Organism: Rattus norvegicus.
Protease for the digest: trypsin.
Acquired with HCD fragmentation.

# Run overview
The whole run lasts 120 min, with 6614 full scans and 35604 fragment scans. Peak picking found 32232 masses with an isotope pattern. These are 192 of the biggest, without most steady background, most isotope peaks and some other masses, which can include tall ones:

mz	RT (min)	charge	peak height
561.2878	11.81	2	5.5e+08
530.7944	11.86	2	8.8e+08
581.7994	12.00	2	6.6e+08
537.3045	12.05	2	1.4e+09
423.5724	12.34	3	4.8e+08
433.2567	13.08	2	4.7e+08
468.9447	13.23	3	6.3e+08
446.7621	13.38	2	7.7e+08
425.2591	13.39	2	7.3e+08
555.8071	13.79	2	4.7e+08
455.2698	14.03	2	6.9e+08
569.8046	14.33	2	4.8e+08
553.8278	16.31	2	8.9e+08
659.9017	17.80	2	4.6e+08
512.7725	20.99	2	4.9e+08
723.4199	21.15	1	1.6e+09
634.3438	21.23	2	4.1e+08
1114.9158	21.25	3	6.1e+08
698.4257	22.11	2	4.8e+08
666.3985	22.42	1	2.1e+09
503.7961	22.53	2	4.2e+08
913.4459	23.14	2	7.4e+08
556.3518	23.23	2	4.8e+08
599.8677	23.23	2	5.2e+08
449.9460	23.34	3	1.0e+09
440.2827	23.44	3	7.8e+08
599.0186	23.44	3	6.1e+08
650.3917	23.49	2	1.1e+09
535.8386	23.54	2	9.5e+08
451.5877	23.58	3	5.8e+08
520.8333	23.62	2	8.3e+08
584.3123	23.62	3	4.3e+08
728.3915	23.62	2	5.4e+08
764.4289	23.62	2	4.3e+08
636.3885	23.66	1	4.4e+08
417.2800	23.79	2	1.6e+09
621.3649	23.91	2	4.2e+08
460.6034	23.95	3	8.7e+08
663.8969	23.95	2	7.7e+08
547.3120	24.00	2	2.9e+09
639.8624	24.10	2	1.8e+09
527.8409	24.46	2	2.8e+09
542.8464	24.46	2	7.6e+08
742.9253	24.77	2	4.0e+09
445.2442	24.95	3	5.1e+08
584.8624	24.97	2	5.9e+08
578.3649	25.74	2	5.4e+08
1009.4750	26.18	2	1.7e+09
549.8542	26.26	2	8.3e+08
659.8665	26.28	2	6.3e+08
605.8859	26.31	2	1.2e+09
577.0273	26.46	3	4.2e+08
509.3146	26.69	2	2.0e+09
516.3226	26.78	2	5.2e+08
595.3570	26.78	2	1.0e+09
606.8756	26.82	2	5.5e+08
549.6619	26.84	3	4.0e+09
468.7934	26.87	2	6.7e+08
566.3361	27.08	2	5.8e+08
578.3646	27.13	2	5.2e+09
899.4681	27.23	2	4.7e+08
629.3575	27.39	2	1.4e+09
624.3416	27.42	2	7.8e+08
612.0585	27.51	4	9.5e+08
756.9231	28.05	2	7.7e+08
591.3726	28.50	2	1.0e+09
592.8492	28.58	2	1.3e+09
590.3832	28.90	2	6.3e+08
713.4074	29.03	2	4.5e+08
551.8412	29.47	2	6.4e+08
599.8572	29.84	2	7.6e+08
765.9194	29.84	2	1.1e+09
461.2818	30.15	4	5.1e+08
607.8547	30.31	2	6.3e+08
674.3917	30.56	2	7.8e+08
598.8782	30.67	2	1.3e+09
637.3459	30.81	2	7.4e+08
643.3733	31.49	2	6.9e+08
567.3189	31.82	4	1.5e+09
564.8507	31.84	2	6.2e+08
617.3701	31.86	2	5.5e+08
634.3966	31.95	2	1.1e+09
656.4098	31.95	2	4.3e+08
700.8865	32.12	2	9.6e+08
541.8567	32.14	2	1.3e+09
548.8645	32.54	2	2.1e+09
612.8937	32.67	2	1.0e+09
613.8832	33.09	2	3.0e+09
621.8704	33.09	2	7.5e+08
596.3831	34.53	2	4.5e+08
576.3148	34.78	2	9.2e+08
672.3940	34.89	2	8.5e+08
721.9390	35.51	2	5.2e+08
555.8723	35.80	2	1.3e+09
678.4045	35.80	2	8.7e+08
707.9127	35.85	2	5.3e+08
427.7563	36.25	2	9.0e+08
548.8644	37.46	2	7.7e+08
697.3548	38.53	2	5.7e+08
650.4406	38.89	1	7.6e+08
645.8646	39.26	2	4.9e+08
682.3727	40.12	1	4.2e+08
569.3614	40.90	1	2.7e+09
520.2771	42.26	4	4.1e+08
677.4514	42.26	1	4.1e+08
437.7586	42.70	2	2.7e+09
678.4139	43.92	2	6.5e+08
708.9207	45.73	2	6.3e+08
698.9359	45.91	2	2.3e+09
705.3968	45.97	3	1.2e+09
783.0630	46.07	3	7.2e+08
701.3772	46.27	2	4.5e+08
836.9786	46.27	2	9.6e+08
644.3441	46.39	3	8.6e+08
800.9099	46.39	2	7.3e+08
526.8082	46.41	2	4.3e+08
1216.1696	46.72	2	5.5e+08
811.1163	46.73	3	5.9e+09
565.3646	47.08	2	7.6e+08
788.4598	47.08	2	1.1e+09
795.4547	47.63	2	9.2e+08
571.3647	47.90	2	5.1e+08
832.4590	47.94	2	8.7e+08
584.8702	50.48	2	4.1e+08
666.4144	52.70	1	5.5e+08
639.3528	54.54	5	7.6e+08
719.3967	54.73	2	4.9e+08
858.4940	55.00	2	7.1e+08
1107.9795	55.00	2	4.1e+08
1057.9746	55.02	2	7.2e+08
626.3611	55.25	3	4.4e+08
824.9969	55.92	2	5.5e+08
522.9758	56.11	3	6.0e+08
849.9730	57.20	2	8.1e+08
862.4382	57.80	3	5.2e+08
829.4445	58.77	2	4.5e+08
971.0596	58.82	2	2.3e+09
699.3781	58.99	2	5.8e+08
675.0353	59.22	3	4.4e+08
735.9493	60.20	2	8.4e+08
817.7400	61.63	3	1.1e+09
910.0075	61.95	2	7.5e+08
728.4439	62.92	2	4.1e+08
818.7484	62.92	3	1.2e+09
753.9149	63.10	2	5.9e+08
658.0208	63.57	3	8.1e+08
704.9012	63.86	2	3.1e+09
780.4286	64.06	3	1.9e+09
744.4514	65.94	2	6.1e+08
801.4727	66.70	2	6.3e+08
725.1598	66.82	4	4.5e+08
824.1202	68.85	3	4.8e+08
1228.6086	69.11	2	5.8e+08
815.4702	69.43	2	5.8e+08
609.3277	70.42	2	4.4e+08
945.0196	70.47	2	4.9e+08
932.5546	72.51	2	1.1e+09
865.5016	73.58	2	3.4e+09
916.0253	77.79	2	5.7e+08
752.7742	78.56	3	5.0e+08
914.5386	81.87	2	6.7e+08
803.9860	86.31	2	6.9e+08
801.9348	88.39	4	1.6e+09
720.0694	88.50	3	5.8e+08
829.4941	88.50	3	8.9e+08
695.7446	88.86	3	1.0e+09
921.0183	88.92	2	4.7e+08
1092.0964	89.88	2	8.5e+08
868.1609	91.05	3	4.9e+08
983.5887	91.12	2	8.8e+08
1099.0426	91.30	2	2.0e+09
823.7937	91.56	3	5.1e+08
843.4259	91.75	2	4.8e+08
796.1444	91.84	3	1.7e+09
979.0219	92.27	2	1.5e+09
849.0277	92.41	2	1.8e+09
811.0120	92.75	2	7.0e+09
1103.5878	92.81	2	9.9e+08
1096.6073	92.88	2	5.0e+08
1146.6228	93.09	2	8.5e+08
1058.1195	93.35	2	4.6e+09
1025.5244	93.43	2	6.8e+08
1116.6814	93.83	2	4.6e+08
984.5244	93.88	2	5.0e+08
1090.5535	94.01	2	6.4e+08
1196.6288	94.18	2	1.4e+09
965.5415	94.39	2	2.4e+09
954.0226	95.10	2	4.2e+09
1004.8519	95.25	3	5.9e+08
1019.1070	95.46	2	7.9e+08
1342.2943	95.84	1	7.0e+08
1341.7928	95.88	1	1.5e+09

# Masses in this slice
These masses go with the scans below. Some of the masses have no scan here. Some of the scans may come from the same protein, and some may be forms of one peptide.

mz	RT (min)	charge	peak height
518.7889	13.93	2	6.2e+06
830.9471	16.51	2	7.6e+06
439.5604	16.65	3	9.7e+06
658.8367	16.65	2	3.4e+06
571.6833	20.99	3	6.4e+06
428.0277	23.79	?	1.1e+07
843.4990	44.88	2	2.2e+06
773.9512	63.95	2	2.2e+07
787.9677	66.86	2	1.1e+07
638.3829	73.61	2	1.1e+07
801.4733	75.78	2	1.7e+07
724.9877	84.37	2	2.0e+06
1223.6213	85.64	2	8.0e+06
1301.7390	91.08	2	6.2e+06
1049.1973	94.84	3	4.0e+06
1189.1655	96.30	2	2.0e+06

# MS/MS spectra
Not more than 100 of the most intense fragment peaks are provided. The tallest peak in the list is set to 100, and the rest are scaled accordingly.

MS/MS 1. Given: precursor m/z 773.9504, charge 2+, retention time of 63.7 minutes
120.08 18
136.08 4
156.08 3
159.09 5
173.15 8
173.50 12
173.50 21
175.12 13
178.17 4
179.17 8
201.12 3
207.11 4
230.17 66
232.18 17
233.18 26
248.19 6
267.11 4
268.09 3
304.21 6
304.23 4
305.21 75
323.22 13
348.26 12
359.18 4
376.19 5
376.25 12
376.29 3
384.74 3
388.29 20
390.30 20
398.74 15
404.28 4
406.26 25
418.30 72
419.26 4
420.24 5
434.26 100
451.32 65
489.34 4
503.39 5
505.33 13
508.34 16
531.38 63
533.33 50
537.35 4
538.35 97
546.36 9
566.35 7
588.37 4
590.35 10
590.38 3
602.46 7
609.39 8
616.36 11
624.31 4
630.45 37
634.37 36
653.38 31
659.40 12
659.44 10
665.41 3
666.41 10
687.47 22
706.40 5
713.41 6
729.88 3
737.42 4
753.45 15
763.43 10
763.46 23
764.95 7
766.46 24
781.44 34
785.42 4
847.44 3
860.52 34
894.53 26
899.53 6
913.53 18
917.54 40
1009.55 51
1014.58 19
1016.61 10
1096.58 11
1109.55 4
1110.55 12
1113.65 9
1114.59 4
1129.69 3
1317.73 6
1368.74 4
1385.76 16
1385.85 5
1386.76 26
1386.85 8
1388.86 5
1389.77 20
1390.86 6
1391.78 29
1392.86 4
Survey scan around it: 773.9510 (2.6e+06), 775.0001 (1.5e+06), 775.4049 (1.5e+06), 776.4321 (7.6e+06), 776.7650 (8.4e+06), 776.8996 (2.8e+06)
Peak assignments: 120.08 is imm(F), 305.21 is whole tag, 376.19 is FLD internal, 406.26 is a1, 434.26 is b1, 451.32 is y1, 505.33 is a2, 533.33 is b2, 538.35 is y2, 616.36 is b3-H2O, 634.37 is b3, 653.38 is y3, 753.45 is a4, 763.43 is b4-H2O, 764.95 is p-H2O(2+), 766.46 is y4, 781.44 is b4, 894.53 is b5, 913.53 is y5, 1009.55 is b6, 1014.58 is y6, 1096.58 is b7, 1113.65 is y7
Top candidate: [TMTpro]-EVTFLDSK[TMTpro]
Probability: 99%
Next best: none found
From: Inverted formin 2 (Inf2, A0ABK0LVR6)

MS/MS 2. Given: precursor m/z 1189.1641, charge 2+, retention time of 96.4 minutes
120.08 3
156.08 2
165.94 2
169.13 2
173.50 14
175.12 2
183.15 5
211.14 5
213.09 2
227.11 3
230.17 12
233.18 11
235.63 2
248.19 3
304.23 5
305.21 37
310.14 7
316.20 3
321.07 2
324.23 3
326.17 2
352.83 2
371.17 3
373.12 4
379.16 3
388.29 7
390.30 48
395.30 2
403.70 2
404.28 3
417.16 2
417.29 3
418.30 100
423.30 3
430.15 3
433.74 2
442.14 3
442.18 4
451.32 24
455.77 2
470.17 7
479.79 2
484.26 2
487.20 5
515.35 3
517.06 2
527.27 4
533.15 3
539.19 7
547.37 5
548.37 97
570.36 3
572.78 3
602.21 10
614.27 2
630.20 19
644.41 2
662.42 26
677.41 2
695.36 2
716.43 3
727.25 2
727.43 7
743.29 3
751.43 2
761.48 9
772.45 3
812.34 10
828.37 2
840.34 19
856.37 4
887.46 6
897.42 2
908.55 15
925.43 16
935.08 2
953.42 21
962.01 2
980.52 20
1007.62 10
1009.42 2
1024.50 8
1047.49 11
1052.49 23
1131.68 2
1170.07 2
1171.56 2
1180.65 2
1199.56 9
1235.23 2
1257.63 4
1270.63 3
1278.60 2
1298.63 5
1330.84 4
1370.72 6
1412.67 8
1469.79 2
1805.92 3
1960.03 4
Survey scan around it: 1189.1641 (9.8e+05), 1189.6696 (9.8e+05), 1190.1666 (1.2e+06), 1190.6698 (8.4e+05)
Peak assignments: 120.08 is imm(F), 183.15 is PL-CO internal, 211.14 is PL internal, 213.09 is PD internal, 305.21 is whole tag, 310.14 is PPD internal, 321.07 is C[Carbamidomethyl]C[Carbamidomethyl] internal, 324.23 is PLL internal, 371.17 is C[Carbamidomethyl]PL internal, 373.12 is PDC[Carbamidomethyl] internal, 390.30 is a1, 418.30 is b1, 423.30 is PLLV internal, 451.32 is y1, 470.17 is PPDC[Carbamidomethyl] internal, 484.26 is C[Carbamidomethyl]PLL internal, 515.35 is b2, 533.15 is PDC[Carbamidomethyl]C[Carbamidomethyl] internal, 548.37 is y2, 570.36 is PLLVF internal, 630.20 is PPDC[Carbamidomethyl]C[Carbamidomethyl] internal, 644.41 is y3-H2O, 662.42 is y3, 727.25 is PPDC[Carbamidomethyl]C[Carbamidomethyl]P internal, 727.43 is b4, 743.29 is PDC[Carbamidomethyl]C[Carbamidomethyl]PL internal, 761.48 is y4, 887.46 is b5, 908.55 is y5, 980.52 is y14(2+), 1007.62 is y6, 1047.49 is b6, 1180.65 is p-NH3(2+), 1257.63 is b8, 1330.84 is y9, 1370.72 is b9, 1469.79 is b10, 1960.03 is y14
Top candidate: [TMTpro]-LPPDC[Carbamidomethyl]C[Carbamidomethyl]PLLVFVNPK[TMTpro]
Probability: 99%
Next best: none found
From: Diacylglycerol kinase theta (Dgkq, D3ZEY4)

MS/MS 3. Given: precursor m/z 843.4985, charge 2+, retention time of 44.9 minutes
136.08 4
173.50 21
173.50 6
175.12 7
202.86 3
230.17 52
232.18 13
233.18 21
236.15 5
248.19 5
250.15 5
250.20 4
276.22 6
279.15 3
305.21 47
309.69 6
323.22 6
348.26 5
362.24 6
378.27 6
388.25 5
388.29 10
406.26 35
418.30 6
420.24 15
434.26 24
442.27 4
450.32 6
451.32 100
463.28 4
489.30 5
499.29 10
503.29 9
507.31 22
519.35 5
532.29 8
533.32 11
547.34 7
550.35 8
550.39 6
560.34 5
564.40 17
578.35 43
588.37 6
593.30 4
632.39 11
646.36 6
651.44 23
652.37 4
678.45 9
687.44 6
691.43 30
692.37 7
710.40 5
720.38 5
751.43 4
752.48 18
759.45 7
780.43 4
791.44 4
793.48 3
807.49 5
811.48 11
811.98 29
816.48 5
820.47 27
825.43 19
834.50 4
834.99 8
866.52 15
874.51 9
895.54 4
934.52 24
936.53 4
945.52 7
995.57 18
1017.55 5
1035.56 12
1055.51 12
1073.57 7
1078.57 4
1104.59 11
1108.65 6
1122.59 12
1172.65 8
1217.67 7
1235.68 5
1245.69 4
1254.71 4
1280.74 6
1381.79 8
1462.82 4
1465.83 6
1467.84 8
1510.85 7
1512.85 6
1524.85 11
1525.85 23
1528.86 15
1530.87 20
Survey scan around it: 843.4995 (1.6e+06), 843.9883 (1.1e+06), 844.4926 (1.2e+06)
Peak assignments: 305.21 is whole tag, 378.27 is a1, 406.26 is b1, 451.32 is y1, 489.30 is b2-H2O, 507.31 is b2, 550.35 is a3, 560.34 is b3-H2O, 564.40 is y2, 578.35 is b3, 651.44 is y3, 691.43 is b4, 752.48 is y4, 820.47 is b5, 834.50 is p-H2O(2+), 834.99 is p-NH3(2+), 866.52 is y5, 934.52 is b6, 995.57 is y6, 1017.55 is b7-H2O, 1035.56 is b7, 1104.59 is b8-H2O, 1108.65 is y7, 1122.59 is b8, 1217.67 is b9-H2O, 1235.68 is b9, 1280.74 is y9
Top candidate: [TMTpro]-TTALENTSIK[TMTpro]
Probability: 99%
Next best: none found
From: non-specific serine/threonine protein kinase (Mast3, A0A8I6A5R8)

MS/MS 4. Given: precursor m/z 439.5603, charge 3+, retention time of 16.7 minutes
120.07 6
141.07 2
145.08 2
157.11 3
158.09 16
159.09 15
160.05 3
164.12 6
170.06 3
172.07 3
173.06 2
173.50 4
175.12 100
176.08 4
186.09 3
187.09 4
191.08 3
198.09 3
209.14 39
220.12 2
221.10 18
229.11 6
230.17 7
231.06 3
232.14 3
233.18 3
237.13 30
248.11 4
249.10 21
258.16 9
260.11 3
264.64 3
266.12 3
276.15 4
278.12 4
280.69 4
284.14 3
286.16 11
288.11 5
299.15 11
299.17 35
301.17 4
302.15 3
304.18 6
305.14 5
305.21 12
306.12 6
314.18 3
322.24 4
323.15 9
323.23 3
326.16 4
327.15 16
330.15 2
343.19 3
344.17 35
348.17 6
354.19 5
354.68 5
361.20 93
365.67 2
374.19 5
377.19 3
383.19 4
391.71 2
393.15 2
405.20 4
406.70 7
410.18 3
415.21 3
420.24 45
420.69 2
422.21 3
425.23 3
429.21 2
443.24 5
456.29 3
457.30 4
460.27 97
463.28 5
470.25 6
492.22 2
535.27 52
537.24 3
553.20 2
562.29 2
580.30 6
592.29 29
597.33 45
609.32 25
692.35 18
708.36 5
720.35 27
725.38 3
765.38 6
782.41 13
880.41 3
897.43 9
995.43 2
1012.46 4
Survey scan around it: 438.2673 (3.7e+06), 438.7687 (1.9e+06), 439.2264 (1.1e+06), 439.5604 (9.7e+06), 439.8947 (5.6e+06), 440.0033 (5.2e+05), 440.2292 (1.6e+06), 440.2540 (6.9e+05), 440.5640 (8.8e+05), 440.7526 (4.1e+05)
Peak assignments: 157.11 is y1-H2O, 158.09 is y1-NH3, 159.09 is imm(W), 173.06 is DG internal, 175.12 is y1, 186.09 is GQ internal, 209.14 is HV-CO internal, 237.13 is HV internal, 258.16 is VW-CO internal, 266.12 is QH internal, 286.16 is VW internal, 299.17 is y4(2+), 305.21 is whole tag, 323.15 is GQH internal, 343.19 is y2-H2O, 344.17 is y2-NH3, 354.68 is y5-NH3(2+), 361.20 is y2, 383.19 is y6-NH3(2+), 391.71 is y6(2+), 420.24 is b1, 420.69 is b5-NH3(2+), 422.21 is GQHV internal, 429.21 is b5(2+), 443.24 is y3-NH3, 460.27 is y3, 535.27 is b2, 580.30 is y4-NH3, 592.29 is b3, 597.33 is y4, 692.35 is a4, 708.36 is y5-NH3, 720.35 is b4, 725.38 is y5, 765.38 is y6-NH3, 782.41 is y6, 880.41 is y7-NH3, 897.43 is y7
Top candidate: [TMTpro]-DDGQHVWR
Probability: 99%
Next best: none found
From: Diacylglycerol kinase beta (Dgkb, P49621)

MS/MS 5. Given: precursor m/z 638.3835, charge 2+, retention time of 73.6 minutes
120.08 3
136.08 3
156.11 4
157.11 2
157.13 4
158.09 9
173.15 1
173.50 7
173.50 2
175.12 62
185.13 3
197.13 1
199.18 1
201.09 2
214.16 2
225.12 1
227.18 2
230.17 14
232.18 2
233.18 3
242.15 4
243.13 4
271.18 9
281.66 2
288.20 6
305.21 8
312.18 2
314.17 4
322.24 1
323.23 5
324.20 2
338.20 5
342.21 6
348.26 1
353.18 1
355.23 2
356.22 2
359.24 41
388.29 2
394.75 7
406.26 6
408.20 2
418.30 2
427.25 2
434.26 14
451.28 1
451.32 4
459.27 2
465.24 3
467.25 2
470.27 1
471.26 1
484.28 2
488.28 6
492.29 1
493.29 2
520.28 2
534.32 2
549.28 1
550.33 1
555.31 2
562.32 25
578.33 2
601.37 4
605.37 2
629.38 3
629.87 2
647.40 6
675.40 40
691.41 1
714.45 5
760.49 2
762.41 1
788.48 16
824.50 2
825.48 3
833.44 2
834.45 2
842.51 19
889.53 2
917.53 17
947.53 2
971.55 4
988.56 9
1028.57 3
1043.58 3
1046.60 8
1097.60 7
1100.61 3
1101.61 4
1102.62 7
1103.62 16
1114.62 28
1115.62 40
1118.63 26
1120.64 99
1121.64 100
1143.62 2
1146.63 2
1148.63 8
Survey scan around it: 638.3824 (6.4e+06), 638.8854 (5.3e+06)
Peak assignments: 157.11 is y1-H2O, 158.09 is y1-NH3, 175.12 is y1, 271.18 is y2-NH3, 288.20 is y2, 305.21 is whole tag, 314.17 is LEA internal, 342.21 is y3-NH3, 355.23 is QLL internal, 356.22 is LLE internal, 359.24 is y3, 406.26 is a1, 427.25 is LLEA internal, 434.26 is b1, 470.27 is y4-H2O, 471.26 is y4-NH3, 484.28 is QLLE internal, 488.28 is y4, 534.32 is a2, 562.32 is b2, 601.37 is y5, 629.38 is p-H2O(2+), 629.87 is p-NH3(2+), 647.40 is a3, 675.40 is b3, 714.45 is y6, 760.49 is a4, 788.48 is b4, 824.50 is y7-H2O, 825.48 is y7-NH3, 842.51 is y7, 889.53 is a5, 917.53 is b5, 988.56 is b6
Top candidate: [TMTpro]-EQLLEALR
Probability: 99%
Next best: none found
From: U8 snoRNA-decapping enzyme (Nudt16, G3V7P6)

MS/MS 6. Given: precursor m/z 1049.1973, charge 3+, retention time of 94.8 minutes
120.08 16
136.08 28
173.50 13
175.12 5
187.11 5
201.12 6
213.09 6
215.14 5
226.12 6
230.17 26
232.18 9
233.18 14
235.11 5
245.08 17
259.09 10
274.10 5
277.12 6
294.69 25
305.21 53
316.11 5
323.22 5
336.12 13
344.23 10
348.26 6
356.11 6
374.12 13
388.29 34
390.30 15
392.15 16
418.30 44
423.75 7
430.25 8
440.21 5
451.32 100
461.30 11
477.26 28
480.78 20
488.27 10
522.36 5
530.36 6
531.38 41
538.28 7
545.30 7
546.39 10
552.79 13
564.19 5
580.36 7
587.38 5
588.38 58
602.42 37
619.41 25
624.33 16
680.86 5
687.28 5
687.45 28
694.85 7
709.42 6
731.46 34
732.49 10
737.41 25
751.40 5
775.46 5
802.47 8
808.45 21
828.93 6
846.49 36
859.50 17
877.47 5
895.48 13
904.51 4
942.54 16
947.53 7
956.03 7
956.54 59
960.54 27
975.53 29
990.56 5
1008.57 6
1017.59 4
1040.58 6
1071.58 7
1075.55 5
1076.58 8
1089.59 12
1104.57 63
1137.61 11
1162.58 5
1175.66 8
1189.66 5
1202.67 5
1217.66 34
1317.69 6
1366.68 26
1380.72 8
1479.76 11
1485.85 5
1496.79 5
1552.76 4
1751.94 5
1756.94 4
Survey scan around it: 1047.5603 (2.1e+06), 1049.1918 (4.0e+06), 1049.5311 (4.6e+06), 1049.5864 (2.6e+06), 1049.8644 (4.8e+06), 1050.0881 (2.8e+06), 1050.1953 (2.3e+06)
Peak assignments: 120.08 is imm(F), 136.08 is imm(Y), 245.08 is ED internal, 259.09 is EE internal, 274.10 is TGD internal, 277.12 is FE internal, 294.69 is y2(2+), 305.21 is whole tag, 316.11 is AED internal, 336.12 is YGD internal, 344.23 is y3(2+), 356.11 is EDE-H2O internal, 374.12 is EDE internal, 390.30 is a1, 392.15 is DFE internal, 418.30 is b1, 430.25 is y5(2+), 451.32 is y1, 480.78 is y6(2+), 531.38 is b2, 545.30 is y7(2+), 588.38 is y2, 602.42 is b3, 687.45 is y3, 731.46 is b4, 802.47 is y4, 846.49 is b5, 859.50 is y5, 942.54 is y6-H2O, 947.53 is a6, 960.54 is y6, 975.53 is b6, 1071.58 is y7-H2O, 1076.58 is a7, 1089.59 is y7, 1104.57 is b7, 1189.66 is a8, 1202.67 is y8, 1217.66 is b8, 1317.69 is y9, 1380.72 is b9, 1552.76 is b11
Top candidate: [TMTpro]-LLAEDEELYGDFEDLETGDVHK[TMTpro]
Probability: 99%
Next best: none found
From: BMS1 ribosome biogenesis factor (Bms1, A0A096MJ94)

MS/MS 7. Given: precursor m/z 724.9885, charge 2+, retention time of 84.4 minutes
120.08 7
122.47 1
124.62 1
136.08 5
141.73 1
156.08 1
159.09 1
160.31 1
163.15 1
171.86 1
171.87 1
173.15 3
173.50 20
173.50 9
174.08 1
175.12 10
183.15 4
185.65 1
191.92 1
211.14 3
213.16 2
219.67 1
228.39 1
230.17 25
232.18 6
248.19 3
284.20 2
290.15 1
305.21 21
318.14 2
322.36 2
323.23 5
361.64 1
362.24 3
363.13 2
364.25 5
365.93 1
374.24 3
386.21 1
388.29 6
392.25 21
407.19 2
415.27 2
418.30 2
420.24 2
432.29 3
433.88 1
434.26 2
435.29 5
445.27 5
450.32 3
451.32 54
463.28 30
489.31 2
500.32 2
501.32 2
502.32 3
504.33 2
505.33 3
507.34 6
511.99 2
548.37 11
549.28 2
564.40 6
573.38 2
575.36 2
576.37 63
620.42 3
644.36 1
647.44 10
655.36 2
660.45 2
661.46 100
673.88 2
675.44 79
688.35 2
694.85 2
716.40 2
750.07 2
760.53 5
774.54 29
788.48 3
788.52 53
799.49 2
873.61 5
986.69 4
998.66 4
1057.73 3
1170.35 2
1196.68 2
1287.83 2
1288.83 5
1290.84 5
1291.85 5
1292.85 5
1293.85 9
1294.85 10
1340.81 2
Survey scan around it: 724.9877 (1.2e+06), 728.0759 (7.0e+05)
Peak assignments: 183.15 is LP-CO internal, 211.14 is LP internal, 213.16 is LV internal, 284.20 is ALV internal, 305.21 is whole tag, 364.25 is a1, 392.25 is b1, 435.29 is a2, 445.27 is b2-H2O, 451.32 is y1, 463.28 is b2, 548.37 is a3, 564.40 is y2, 576.37 is b3, 647.44 is a4, 661.46 is y3, 675.44 is b4, 760.53 is a5, 774.54 is y4, 788.52 is b5, 873.61 is y5, 986.69 is y6, 998.66 is b7, 1057.73 is y7
Top candidate: [TMTpro]-SALVLPIK[TMTpro]
Probability: 99%
Next best: none found
From: Transmembrane protein 130 (Tmem130, A0ABK0M060)

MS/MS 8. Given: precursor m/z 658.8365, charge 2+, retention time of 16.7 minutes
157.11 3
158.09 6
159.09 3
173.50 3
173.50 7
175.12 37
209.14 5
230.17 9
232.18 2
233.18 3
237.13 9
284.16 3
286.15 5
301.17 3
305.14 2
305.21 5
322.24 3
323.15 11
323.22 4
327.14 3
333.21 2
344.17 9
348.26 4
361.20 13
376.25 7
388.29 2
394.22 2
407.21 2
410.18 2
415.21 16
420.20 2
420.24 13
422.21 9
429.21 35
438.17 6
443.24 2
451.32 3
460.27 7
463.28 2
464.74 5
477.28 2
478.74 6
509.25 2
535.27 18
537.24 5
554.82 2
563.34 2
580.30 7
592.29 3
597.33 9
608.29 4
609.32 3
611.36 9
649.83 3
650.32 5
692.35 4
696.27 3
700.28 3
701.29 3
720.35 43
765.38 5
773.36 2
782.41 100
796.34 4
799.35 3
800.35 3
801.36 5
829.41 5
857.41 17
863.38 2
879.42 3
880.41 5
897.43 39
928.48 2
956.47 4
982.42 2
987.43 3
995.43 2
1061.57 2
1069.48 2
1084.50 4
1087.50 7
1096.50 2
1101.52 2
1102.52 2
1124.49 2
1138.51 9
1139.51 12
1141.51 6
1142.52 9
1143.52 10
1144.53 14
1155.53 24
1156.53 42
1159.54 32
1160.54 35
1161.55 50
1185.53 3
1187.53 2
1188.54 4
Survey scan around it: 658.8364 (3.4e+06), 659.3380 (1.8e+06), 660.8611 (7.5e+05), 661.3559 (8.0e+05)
The same neutral mass as scan 4, in a different charge state and at about the same time. The peaks in common include that scan's b4, b5(2+), y1, y2, y3, y4, y6 and y7.
Peak assignments: 157.11 is y1-H2O, 158.09 is y1-NH3, 159.09 is imm(W), 175.12 is y1, 209.14 is HV-CO internal, 237.13 is HV internal, 286.15 is VW internal, 305.21 is whole tag, 323.15 is GQH internal, 344.17 is y2-NH3, 361.20 is y2, 420.20 is b5-H2O(2+), 420.24 is b1, 422.21 is GQHV internal, 429.21 is b5(2+), 438.17 is DGQH internal, 443.24 is y3-NH3, 460.27 is y3, 478.74 is b6(2+), 535.27 is b2, 580.30 is y4-NH3, 592.29 is b3, 597.33 is y4, 649.83 is p-H2O(2+), 650.32 is p-NH3(2+), 692.35 is a4, 720.35 is b4, 765.38 is y6-NH3, 782.41 is y6, 829.41 is a5, 857.41 is b5, 879.42 is y7-H2O, 880.41 is y7-NH3, 897.43 is y7, 928.48 is a6, 956.47 is b6
Top candidate: [TMTpro]-DDGQHVWR
Probability: 99%
Next best: none found
From: Diacylglycerol kinase beta (Dgkb, P49621)

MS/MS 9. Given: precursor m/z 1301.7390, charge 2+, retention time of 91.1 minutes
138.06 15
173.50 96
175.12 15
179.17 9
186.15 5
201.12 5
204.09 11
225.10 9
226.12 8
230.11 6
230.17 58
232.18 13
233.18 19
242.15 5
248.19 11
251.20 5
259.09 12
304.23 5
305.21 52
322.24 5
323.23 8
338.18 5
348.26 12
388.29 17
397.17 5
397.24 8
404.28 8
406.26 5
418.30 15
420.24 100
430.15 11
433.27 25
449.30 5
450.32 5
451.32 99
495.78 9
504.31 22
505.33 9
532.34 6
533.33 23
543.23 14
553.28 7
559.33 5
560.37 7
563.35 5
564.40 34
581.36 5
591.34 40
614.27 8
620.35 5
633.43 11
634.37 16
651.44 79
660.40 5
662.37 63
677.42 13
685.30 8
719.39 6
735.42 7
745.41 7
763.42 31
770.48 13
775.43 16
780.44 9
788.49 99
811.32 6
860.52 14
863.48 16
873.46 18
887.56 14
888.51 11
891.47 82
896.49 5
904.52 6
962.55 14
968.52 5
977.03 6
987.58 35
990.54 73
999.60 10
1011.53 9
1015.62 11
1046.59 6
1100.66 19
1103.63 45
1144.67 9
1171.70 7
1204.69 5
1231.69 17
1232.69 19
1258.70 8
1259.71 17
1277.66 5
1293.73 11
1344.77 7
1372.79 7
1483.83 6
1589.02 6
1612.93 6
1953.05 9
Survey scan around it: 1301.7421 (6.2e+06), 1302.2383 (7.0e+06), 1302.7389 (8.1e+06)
Peak assignments: 201.12 is SL internal, 225.10 is HS internal, 230.11 is TQ internal, 242.15 is IQ internal, 305.21 is whole tag, 338.18 is HSL internal, 420.24 is b1, 451.32 is y1, 505.33 is a2, 533.33 is b2, 564.40 is y2, 633.43 is y3-H2O, 634.37 is a3, 651.44 is y3, 662.37 is b3, 735.42 is a4, 745.41 is b4-H2O, 763.42 is b4, 770.48 is y4-H2O, 788.49 is y4, 863.48 is a5, 873.46 is b5-H2O, 887.56 is y5, 891.47 is b5, 962.55 is y14-NH3(2+), 990.54 is b6, 1011.53 is b15-NH3(2+), 1015.62 is y6, 1103.63 is b7, 1144.67 is y7, 1231.69 is b8, 1232.69 is b8 isotope, 1258.70 is y8, 1344.77 is b9, 1612.93 is y11
Top candidate: [TMTpro]-DLETQVIQLNEQVHSLK[TMTpro]
Probability: 99%
Next best: none found
From: Microtubule-associated protein RP/EB family member 2 (Mapre2, Q3B8Q0)

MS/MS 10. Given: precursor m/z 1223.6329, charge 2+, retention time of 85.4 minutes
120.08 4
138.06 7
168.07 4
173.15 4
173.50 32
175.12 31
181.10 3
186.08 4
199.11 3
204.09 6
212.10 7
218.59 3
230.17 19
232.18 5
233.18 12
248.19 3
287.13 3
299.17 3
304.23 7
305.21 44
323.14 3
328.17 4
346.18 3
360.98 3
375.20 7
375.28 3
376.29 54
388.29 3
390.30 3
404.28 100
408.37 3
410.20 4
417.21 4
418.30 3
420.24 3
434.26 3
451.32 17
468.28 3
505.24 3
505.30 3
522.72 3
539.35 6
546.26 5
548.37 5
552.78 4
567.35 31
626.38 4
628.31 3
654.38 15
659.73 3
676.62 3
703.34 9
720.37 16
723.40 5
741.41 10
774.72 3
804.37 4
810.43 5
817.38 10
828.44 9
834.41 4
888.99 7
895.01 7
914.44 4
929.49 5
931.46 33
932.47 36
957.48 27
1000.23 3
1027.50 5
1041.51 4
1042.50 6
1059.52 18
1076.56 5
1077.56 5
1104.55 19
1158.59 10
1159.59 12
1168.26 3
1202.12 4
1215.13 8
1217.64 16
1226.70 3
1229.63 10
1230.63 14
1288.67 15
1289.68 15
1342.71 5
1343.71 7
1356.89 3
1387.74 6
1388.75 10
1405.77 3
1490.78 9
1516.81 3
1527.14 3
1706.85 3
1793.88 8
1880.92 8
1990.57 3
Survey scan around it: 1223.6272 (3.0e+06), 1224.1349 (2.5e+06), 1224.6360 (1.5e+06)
Peak assignments: 120.08 is imm(F), 175.12 is y1, 181.10 is PT-H2O internal, 199.11 is PT internal, 212.10 is PN internal, 287.13 is y2-NH3, 299.17 is AVQ internal, 305.21 is whole tag, 328.17 is PTF-H2O internal, 346.18 is PTF internal, 375.20 is y3, 376.29 is a1, 404.28 is b1, 410.20 is PNPT internal, 417.21 is PTFA internal, 505.24 is y4-NH3, 539.35 is a2, 546.26 is PTFAE internal, 567.35 is b2, 626.38 is a3, 628.31 is PNPTFA internal, 654.38 is b3, 703.34 is y6-NH3, 720.37 is y6, 723.40 is b4-H2O, 741.41 is b4, 810.43 is b5-H2O, 817.38 is y7-NH3, 828.44 is b5, 834.41 is y7, 914.44 is y8-NH3, 929.49 is a6, 931.46 is y8, 932.47 is y8 isotope, 957.48 is b6, 1041.51 is y9-H2O, 1042.50 is y9-NH3, 1059.52 is y9, 1076.56 is a7, 1077.56 is a7 isotope, 1104.55 is b7, 1158.59 is y10, 1159.59 is y10 isotope, 1215.13 is p-NH3(2+), 1217.64 is b8, 1229.63 is y11, 1230.63 is y11 isotope, 1288.67 is b9, 1289.68 is b9 isotope, 1342.71 is y12, 1343.71 is y12 isotope, 1387.74 is b10, 1388.75 is b10 isotope
Top candidate: [TMTpro]-VYSSSEFLAVQPNPTFAER
Probability: 99%
Next best: none found
From: non-specific serine/threonine protein kinase (Mast3, A0A8I6A5R8)

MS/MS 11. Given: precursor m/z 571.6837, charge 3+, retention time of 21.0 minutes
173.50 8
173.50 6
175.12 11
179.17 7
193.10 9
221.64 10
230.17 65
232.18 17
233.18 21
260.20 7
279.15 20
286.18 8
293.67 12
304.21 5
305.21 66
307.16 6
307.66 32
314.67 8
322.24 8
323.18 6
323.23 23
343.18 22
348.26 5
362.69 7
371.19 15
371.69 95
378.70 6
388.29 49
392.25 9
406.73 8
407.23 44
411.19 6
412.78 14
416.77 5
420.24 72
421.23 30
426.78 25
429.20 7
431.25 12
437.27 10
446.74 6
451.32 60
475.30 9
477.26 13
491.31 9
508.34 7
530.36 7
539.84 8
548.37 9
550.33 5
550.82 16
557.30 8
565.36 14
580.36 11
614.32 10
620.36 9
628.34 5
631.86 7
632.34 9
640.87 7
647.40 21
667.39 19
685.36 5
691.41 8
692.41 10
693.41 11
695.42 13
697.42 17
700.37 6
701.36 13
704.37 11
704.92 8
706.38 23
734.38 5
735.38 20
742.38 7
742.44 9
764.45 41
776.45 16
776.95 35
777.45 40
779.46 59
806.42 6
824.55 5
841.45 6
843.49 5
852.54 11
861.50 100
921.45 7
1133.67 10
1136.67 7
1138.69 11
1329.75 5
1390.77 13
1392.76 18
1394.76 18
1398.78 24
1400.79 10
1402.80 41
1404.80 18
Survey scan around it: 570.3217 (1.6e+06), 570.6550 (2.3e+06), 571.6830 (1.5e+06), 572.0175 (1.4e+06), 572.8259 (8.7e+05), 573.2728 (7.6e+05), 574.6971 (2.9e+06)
Peak assignments: 305.21 is whole tag, 392.25 is a1, 411.19 is PPSE internal, 420.24 is b1, 426.78 is b2(2+), 431.25 is y5(2+), 451.32 is y1, 475.30 is b3(2+), 580.36 is y2, 631.86 is b6(2+), 647.40 is y6(2+), 667.39 is y3, 764.45 is y4, 824.55 is a2, 843.49 is y5-H2O, 852.54 is b2, 861.50 is y5
Top candidate: [TMTpro]-DK[TMTpro]PPSEK[TMTpro]
Probability: 99%
Next best: none found
From: AT-rich interaction domain 1A (Arid1a, D4A3E3)

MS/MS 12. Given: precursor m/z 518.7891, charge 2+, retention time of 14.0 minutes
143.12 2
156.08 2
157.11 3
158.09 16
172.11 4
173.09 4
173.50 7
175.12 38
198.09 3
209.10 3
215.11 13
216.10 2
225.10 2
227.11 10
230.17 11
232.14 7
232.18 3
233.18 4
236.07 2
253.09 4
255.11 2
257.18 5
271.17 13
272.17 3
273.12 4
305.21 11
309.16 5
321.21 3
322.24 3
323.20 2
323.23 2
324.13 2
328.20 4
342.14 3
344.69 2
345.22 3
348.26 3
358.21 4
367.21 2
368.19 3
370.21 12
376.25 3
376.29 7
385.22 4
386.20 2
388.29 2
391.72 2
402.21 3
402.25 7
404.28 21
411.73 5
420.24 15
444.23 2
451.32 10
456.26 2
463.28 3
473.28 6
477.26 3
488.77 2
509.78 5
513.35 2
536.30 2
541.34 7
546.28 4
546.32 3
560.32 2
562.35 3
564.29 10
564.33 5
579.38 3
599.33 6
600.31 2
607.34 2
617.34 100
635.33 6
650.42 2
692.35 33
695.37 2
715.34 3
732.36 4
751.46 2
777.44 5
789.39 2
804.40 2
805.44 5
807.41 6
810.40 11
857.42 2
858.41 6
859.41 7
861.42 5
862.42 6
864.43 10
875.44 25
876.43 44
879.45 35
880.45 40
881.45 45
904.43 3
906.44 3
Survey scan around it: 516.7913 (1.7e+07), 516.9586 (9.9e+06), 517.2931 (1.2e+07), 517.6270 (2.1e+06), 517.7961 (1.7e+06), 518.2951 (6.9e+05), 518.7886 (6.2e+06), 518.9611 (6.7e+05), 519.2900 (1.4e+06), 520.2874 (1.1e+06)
Peak assignments: 157.11 is y1-H2O, 158.09 is y1-NH3, 175.12 is y1, 198.09 is GSA-H2O internal, 215.11 is y2-NH3, 216.10 is GSA internal, 232.14 is y2, 273.12 is GSAG internal, 305.21 is whole tag, 328.20 is y3-NH3, 345.22 is y3, 385.22 is y4-NH3, 402.25 is y4, 420.24 is b1, 456.26 is y5-NH3, 473.28 is y5, 477.26 is b2, 509.78 is p-H2O(2+), 536.30 is a3, 546.28 is b3-H2O, 560.32 is y6, 564.29 is b3, 599.33 is y7-H2O, 600.31 is y7-NH3, 607.34 is a4, 617.34 is y7, 635.33 is b4, 692.35 is b5, 777.44 is a6, 805.44 is b6
Top candidate: [TMTpro]-DGSAGLGR
Probability: 98%
Next best: none found
From: Death-associated protein kinase 3 (Dapk3, O88764)

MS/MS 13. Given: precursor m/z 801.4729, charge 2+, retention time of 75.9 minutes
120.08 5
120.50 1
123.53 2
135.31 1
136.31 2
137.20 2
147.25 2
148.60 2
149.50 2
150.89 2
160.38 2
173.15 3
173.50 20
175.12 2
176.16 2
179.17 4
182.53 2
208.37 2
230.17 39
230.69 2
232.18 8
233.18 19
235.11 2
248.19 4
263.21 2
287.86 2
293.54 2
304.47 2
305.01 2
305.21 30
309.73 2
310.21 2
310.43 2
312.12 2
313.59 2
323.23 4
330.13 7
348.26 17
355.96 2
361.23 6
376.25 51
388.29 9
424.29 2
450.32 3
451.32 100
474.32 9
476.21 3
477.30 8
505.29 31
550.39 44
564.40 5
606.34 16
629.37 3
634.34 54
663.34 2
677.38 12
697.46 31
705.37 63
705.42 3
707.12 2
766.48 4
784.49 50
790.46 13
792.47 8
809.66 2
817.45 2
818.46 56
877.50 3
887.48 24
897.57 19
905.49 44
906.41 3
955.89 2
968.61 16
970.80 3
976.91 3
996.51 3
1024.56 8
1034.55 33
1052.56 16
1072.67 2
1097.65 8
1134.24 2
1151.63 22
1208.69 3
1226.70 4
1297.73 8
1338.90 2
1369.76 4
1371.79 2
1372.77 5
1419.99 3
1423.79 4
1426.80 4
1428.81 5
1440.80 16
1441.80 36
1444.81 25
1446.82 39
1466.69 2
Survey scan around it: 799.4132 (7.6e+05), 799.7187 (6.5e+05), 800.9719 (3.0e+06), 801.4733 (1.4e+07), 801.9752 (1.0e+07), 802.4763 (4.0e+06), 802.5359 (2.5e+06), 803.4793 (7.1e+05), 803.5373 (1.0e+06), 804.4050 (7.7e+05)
Peak assignments: 120.08 is imm(F), 235.11 is SF internal, 305.21 is whole tag, 312.12 is EEA-H2O internal, 330.13 is EEA internal, 348.26 is a1, 376.25 is b1, 451.32 is y1, 477.30 is a2, 505.29 is b2, 550.39 is y2, 606.34 is a3, 634.34 is b3, 677.38 is a4, 697.46 is y3, 705.37 is b4, 766.48 is y4-H2O, 784.49 is y4, 790.46 is a5, 792.47 is p-H2O(2+), 818.46 is b5, 877.50 is a6, 887.48 is b6-H2O, 897.57 is y5, 905.49 is b6, 968.61 is y6, 1024.56 is a7, 1034.55 is b7-H2O, 1052.56 is b7, 1097.65 is y7, 1151.63 is b8, 1208.69 is y8-H2O, 1226.70 is y8
Top candidate: [TMTpro]-AEEALSFVK[TMTpro]
Probability: 99%
Next best: none found
From: FUN14 domain-containing protein 2 (Fundc2, D3ZAQ0)

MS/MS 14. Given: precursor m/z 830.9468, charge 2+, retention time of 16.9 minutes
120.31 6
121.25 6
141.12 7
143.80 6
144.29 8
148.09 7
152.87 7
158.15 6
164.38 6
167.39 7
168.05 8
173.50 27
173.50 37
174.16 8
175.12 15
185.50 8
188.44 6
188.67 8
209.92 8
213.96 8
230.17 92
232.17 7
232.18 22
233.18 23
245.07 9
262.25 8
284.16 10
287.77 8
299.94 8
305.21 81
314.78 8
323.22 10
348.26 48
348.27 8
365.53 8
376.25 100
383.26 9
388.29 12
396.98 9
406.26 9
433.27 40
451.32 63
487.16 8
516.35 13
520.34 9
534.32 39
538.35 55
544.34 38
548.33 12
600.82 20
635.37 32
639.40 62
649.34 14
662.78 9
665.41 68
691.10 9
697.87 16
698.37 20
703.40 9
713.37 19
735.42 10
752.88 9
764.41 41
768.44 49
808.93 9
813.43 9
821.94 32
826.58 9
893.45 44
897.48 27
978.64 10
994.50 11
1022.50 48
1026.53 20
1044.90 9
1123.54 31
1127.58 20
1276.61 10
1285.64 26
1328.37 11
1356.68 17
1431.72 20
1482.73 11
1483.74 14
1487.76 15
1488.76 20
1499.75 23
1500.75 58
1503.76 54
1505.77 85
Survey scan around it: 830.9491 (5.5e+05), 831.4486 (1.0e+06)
Peak assignments: 305.21 is whole tag, 348.26 is a1, 376.25 is b1, 433.27 is b2, 451.32 is y1, 520.34 is y2-H2O, 534.32 is b3, 538.35 is y2, 635.37 is b4, 639.40 is y3, 764.41 is b5, 768.44 is y4, 821.94 is p-H2O(2+), 893.45 is b6, 897.48 is y5, 994.50 is a7, 1022.50 is b7, 1026.53 is y6, 1123.54 is b8, 1127.58 is y7, 1285.64 is y9
Top candidate: [TMTpro]-AGTTEEETSK[TMTpro]
Probability: 99%
Next best: none found
From: Diacylglycerol kinase theta (Dgkq, D3ZEY4)

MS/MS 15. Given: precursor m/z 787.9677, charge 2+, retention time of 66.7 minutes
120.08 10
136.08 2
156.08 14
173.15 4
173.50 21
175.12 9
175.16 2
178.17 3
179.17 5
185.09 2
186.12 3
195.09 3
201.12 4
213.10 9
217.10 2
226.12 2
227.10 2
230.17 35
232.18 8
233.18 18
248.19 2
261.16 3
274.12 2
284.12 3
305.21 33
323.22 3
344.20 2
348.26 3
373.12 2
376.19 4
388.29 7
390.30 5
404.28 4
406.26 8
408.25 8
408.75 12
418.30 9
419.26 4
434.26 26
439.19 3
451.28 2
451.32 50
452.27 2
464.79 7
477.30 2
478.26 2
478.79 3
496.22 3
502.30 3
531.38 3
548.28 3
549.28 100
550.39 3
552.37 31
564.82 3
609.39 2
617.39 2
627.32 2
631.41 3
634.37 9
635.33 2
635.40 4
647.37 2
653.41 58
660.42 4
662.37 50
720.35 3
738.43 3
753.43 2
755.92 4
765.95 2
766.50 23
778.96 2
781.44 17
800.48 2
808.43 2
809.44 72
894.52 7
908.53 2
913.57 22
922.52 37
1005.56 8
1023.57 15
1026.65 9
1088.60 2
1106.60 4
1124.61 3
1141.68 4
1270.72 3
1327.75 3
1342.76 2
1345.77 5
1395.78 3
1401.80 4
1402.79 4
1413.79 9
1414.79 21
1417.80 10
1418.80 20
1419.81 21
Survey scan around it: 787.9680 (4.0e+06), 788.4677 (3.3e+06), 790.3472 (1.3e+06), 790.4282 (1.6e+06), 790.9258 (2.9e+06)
Peak assignments: 120.08 is imm(F), 261.16 is IF internal, 305.21 is whole tag, 376.19 is DIF internal, 406.26 is a1, 434.26 is b1, 451.32 is y1, 549.28 is b2, 552.37 is y2, 634.37 is a3, 635.40 is y3-H2O, 653.41 is y3, 662.37 is b3, 766.50 is y4, 778.96 is p-H2O(2+), 781.44 is a4, 809.44 is b4, 894.52 is a5, 913.57 is y5, 922.52 is b5, 1005.56 is b6-H2O, 1023.57 is b6, 1026.65 is y6, 1106.60 is b7-H2O, 1124.61 is b7, 1141.68 is y7
Top candidate: [TMTpro]-EDIFLTTK[TMTpro]
Probability: 50%
Next best: [TMTpro]-EDIFITTK[TMTpro], 50%
These differ only by I and L, which have the same mass.
From: Aldo-keto reductase family 1 member C3-like 1 (Akr1c3l1, F1LU12)

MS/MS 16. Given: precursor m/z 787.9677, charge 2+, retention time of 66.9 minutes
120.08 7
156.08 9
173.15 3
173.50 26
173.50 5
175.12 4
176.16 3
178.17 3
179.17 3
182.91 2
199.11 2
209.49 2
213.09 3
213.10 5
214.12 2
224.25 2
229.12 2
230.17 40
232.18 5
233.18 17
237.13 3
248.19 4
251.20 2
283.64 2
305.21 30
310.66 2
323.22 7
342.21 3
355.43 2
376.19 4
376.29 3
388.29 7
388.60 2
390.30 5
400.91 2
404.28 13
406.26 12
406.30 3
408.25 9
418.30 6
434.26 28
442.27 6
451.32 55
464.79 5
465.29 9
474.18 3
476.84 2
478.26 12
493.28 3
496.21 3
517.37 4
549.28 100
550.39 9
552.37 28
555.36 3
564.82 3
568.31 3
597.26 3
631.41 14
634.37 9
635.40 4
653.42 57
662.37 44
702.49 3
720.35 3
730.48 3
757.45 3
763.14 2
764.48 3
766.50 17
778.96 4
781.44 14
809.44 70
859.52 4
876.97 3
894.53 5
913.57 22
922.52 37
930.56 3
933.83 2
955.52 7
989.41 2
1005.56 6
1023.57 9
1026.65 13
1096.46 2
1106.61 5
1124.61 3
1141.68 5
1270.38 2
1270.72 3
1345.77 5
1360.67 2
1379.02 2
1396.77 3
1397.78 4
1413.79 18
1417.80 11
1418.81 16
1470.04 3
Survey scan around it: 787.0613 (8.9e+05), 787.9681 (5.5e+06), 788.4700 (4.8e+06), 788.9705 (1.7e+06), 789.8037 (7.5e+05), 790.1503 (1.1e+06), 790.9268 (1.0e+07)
Peak assignments: 120.08 is imm(F), 229.12 is DI internal, 305.21 is whole tag, 376.19 is DIF internal, 406.26 is a1, 434.26 is b1, 451.32 is y1, 549.28 is b2, 552.37 is y2, 634.37 is a3, 635.40 is y3-H2O, 653.42 is y3, 662.37 is b3, 766.50 is y4, 778.96 is p-H2O(2+), 781.44 is a4, 809.44 is b4, 894.53 is a5, 913.57 is y5, 922.52 is b5, 1005.56 is b6-H2O, 1023.57 is b6, 1026.65 is y6, 1106.61 is b7-H2O, 1124.61 is b7, 1141.68 is y7
Top candidate: [TMTpro]-EDIFLTTK[TMTpro]
Probability: 50%
Next best: [TMTpro]-EDIFITTK[TMTpro], 50%
These differ only by I and L, which have the same mass.
From: Aldo-keto reductase family 1 member C3-like 1 (Akr1c3l1, F1LU12)

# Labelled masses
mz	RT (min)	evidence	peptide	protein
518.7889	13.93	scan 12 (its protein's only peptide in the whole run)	[TMTpro]-DGSAGLGR	Dapk3 (rests on one peptide)
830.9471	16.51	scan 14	[TMTpro]-AGTTEEETSK[TMTpro]	Dgkq
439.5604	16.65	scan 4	[TMTpro]-DDGQHVWR	Dgkb
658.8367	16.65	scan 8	[TMTpro]-DDGQHVWR	Dgkb
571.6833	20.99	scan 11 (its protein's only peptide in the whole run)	[TMTpro]-DK[TMTpro]PPSEK[TMTpro]	Arid1a (rests on one peptide)
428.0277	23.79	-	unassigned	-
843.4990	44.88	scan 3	[TMTpro]-TTALENTSIK[TMTpro]	Mast3
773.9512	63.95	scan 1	[TMTpro]-EVTFLDSK[TMTpro]	Inf2
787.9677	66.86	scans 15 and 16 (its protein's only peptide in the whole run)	[TMTpro]-EDIFLTTK[TMTpro] (I or L uncertain)	Akr1c3l1 (rests on one peptide)
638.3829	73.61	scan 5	[TMTpro]-EQLLEALR	Nudt16
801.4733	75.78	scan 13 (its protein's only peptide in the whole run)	[TMTpro]-AEEALSFVK[TMTpro]	Fundc2 (rests on one peptide)
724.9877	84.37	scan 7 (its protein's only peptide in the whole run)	[TMTpro]-SALVLPIK[TMTpro]	Tmem130 (rests on one peptide)
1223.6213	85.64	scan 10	[TMTpro]-VYSSSEFLAVQPNPTFAER	Mast3
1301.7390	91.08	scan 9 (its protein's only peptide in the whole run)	[TMTpro]-DLETQVIQLNEQVHSLK[TMTpro]	Mapre2 (rests on one peptide)
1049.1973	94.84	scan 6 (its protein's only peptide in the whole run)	[TMTpro]-LLAEDEELYGDFEDLETGDVHK[TMTpro]	Bms1 (rests on one peptide)
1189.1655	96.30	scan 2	[TMTpro]-LPPDC[Carbamidomethyl]C[Carbamidomethyl]PLLVFVNPK[TMTpro]	Dgkq

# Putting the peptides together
- Scans 2 and 14: 2 peptides of Diacylglycerol kinase theta (Dgkq, D3ZEY4). These scans cover residues 361-370 and 577-591 of its 937 residues.
- Scans 3 and 10: 2 peptides of non-specific serine/threonine protein kinase (Mast3, A0A8I6A5R8). These scans cover residues 738-756 and 1059-1068 of its 1330 residues.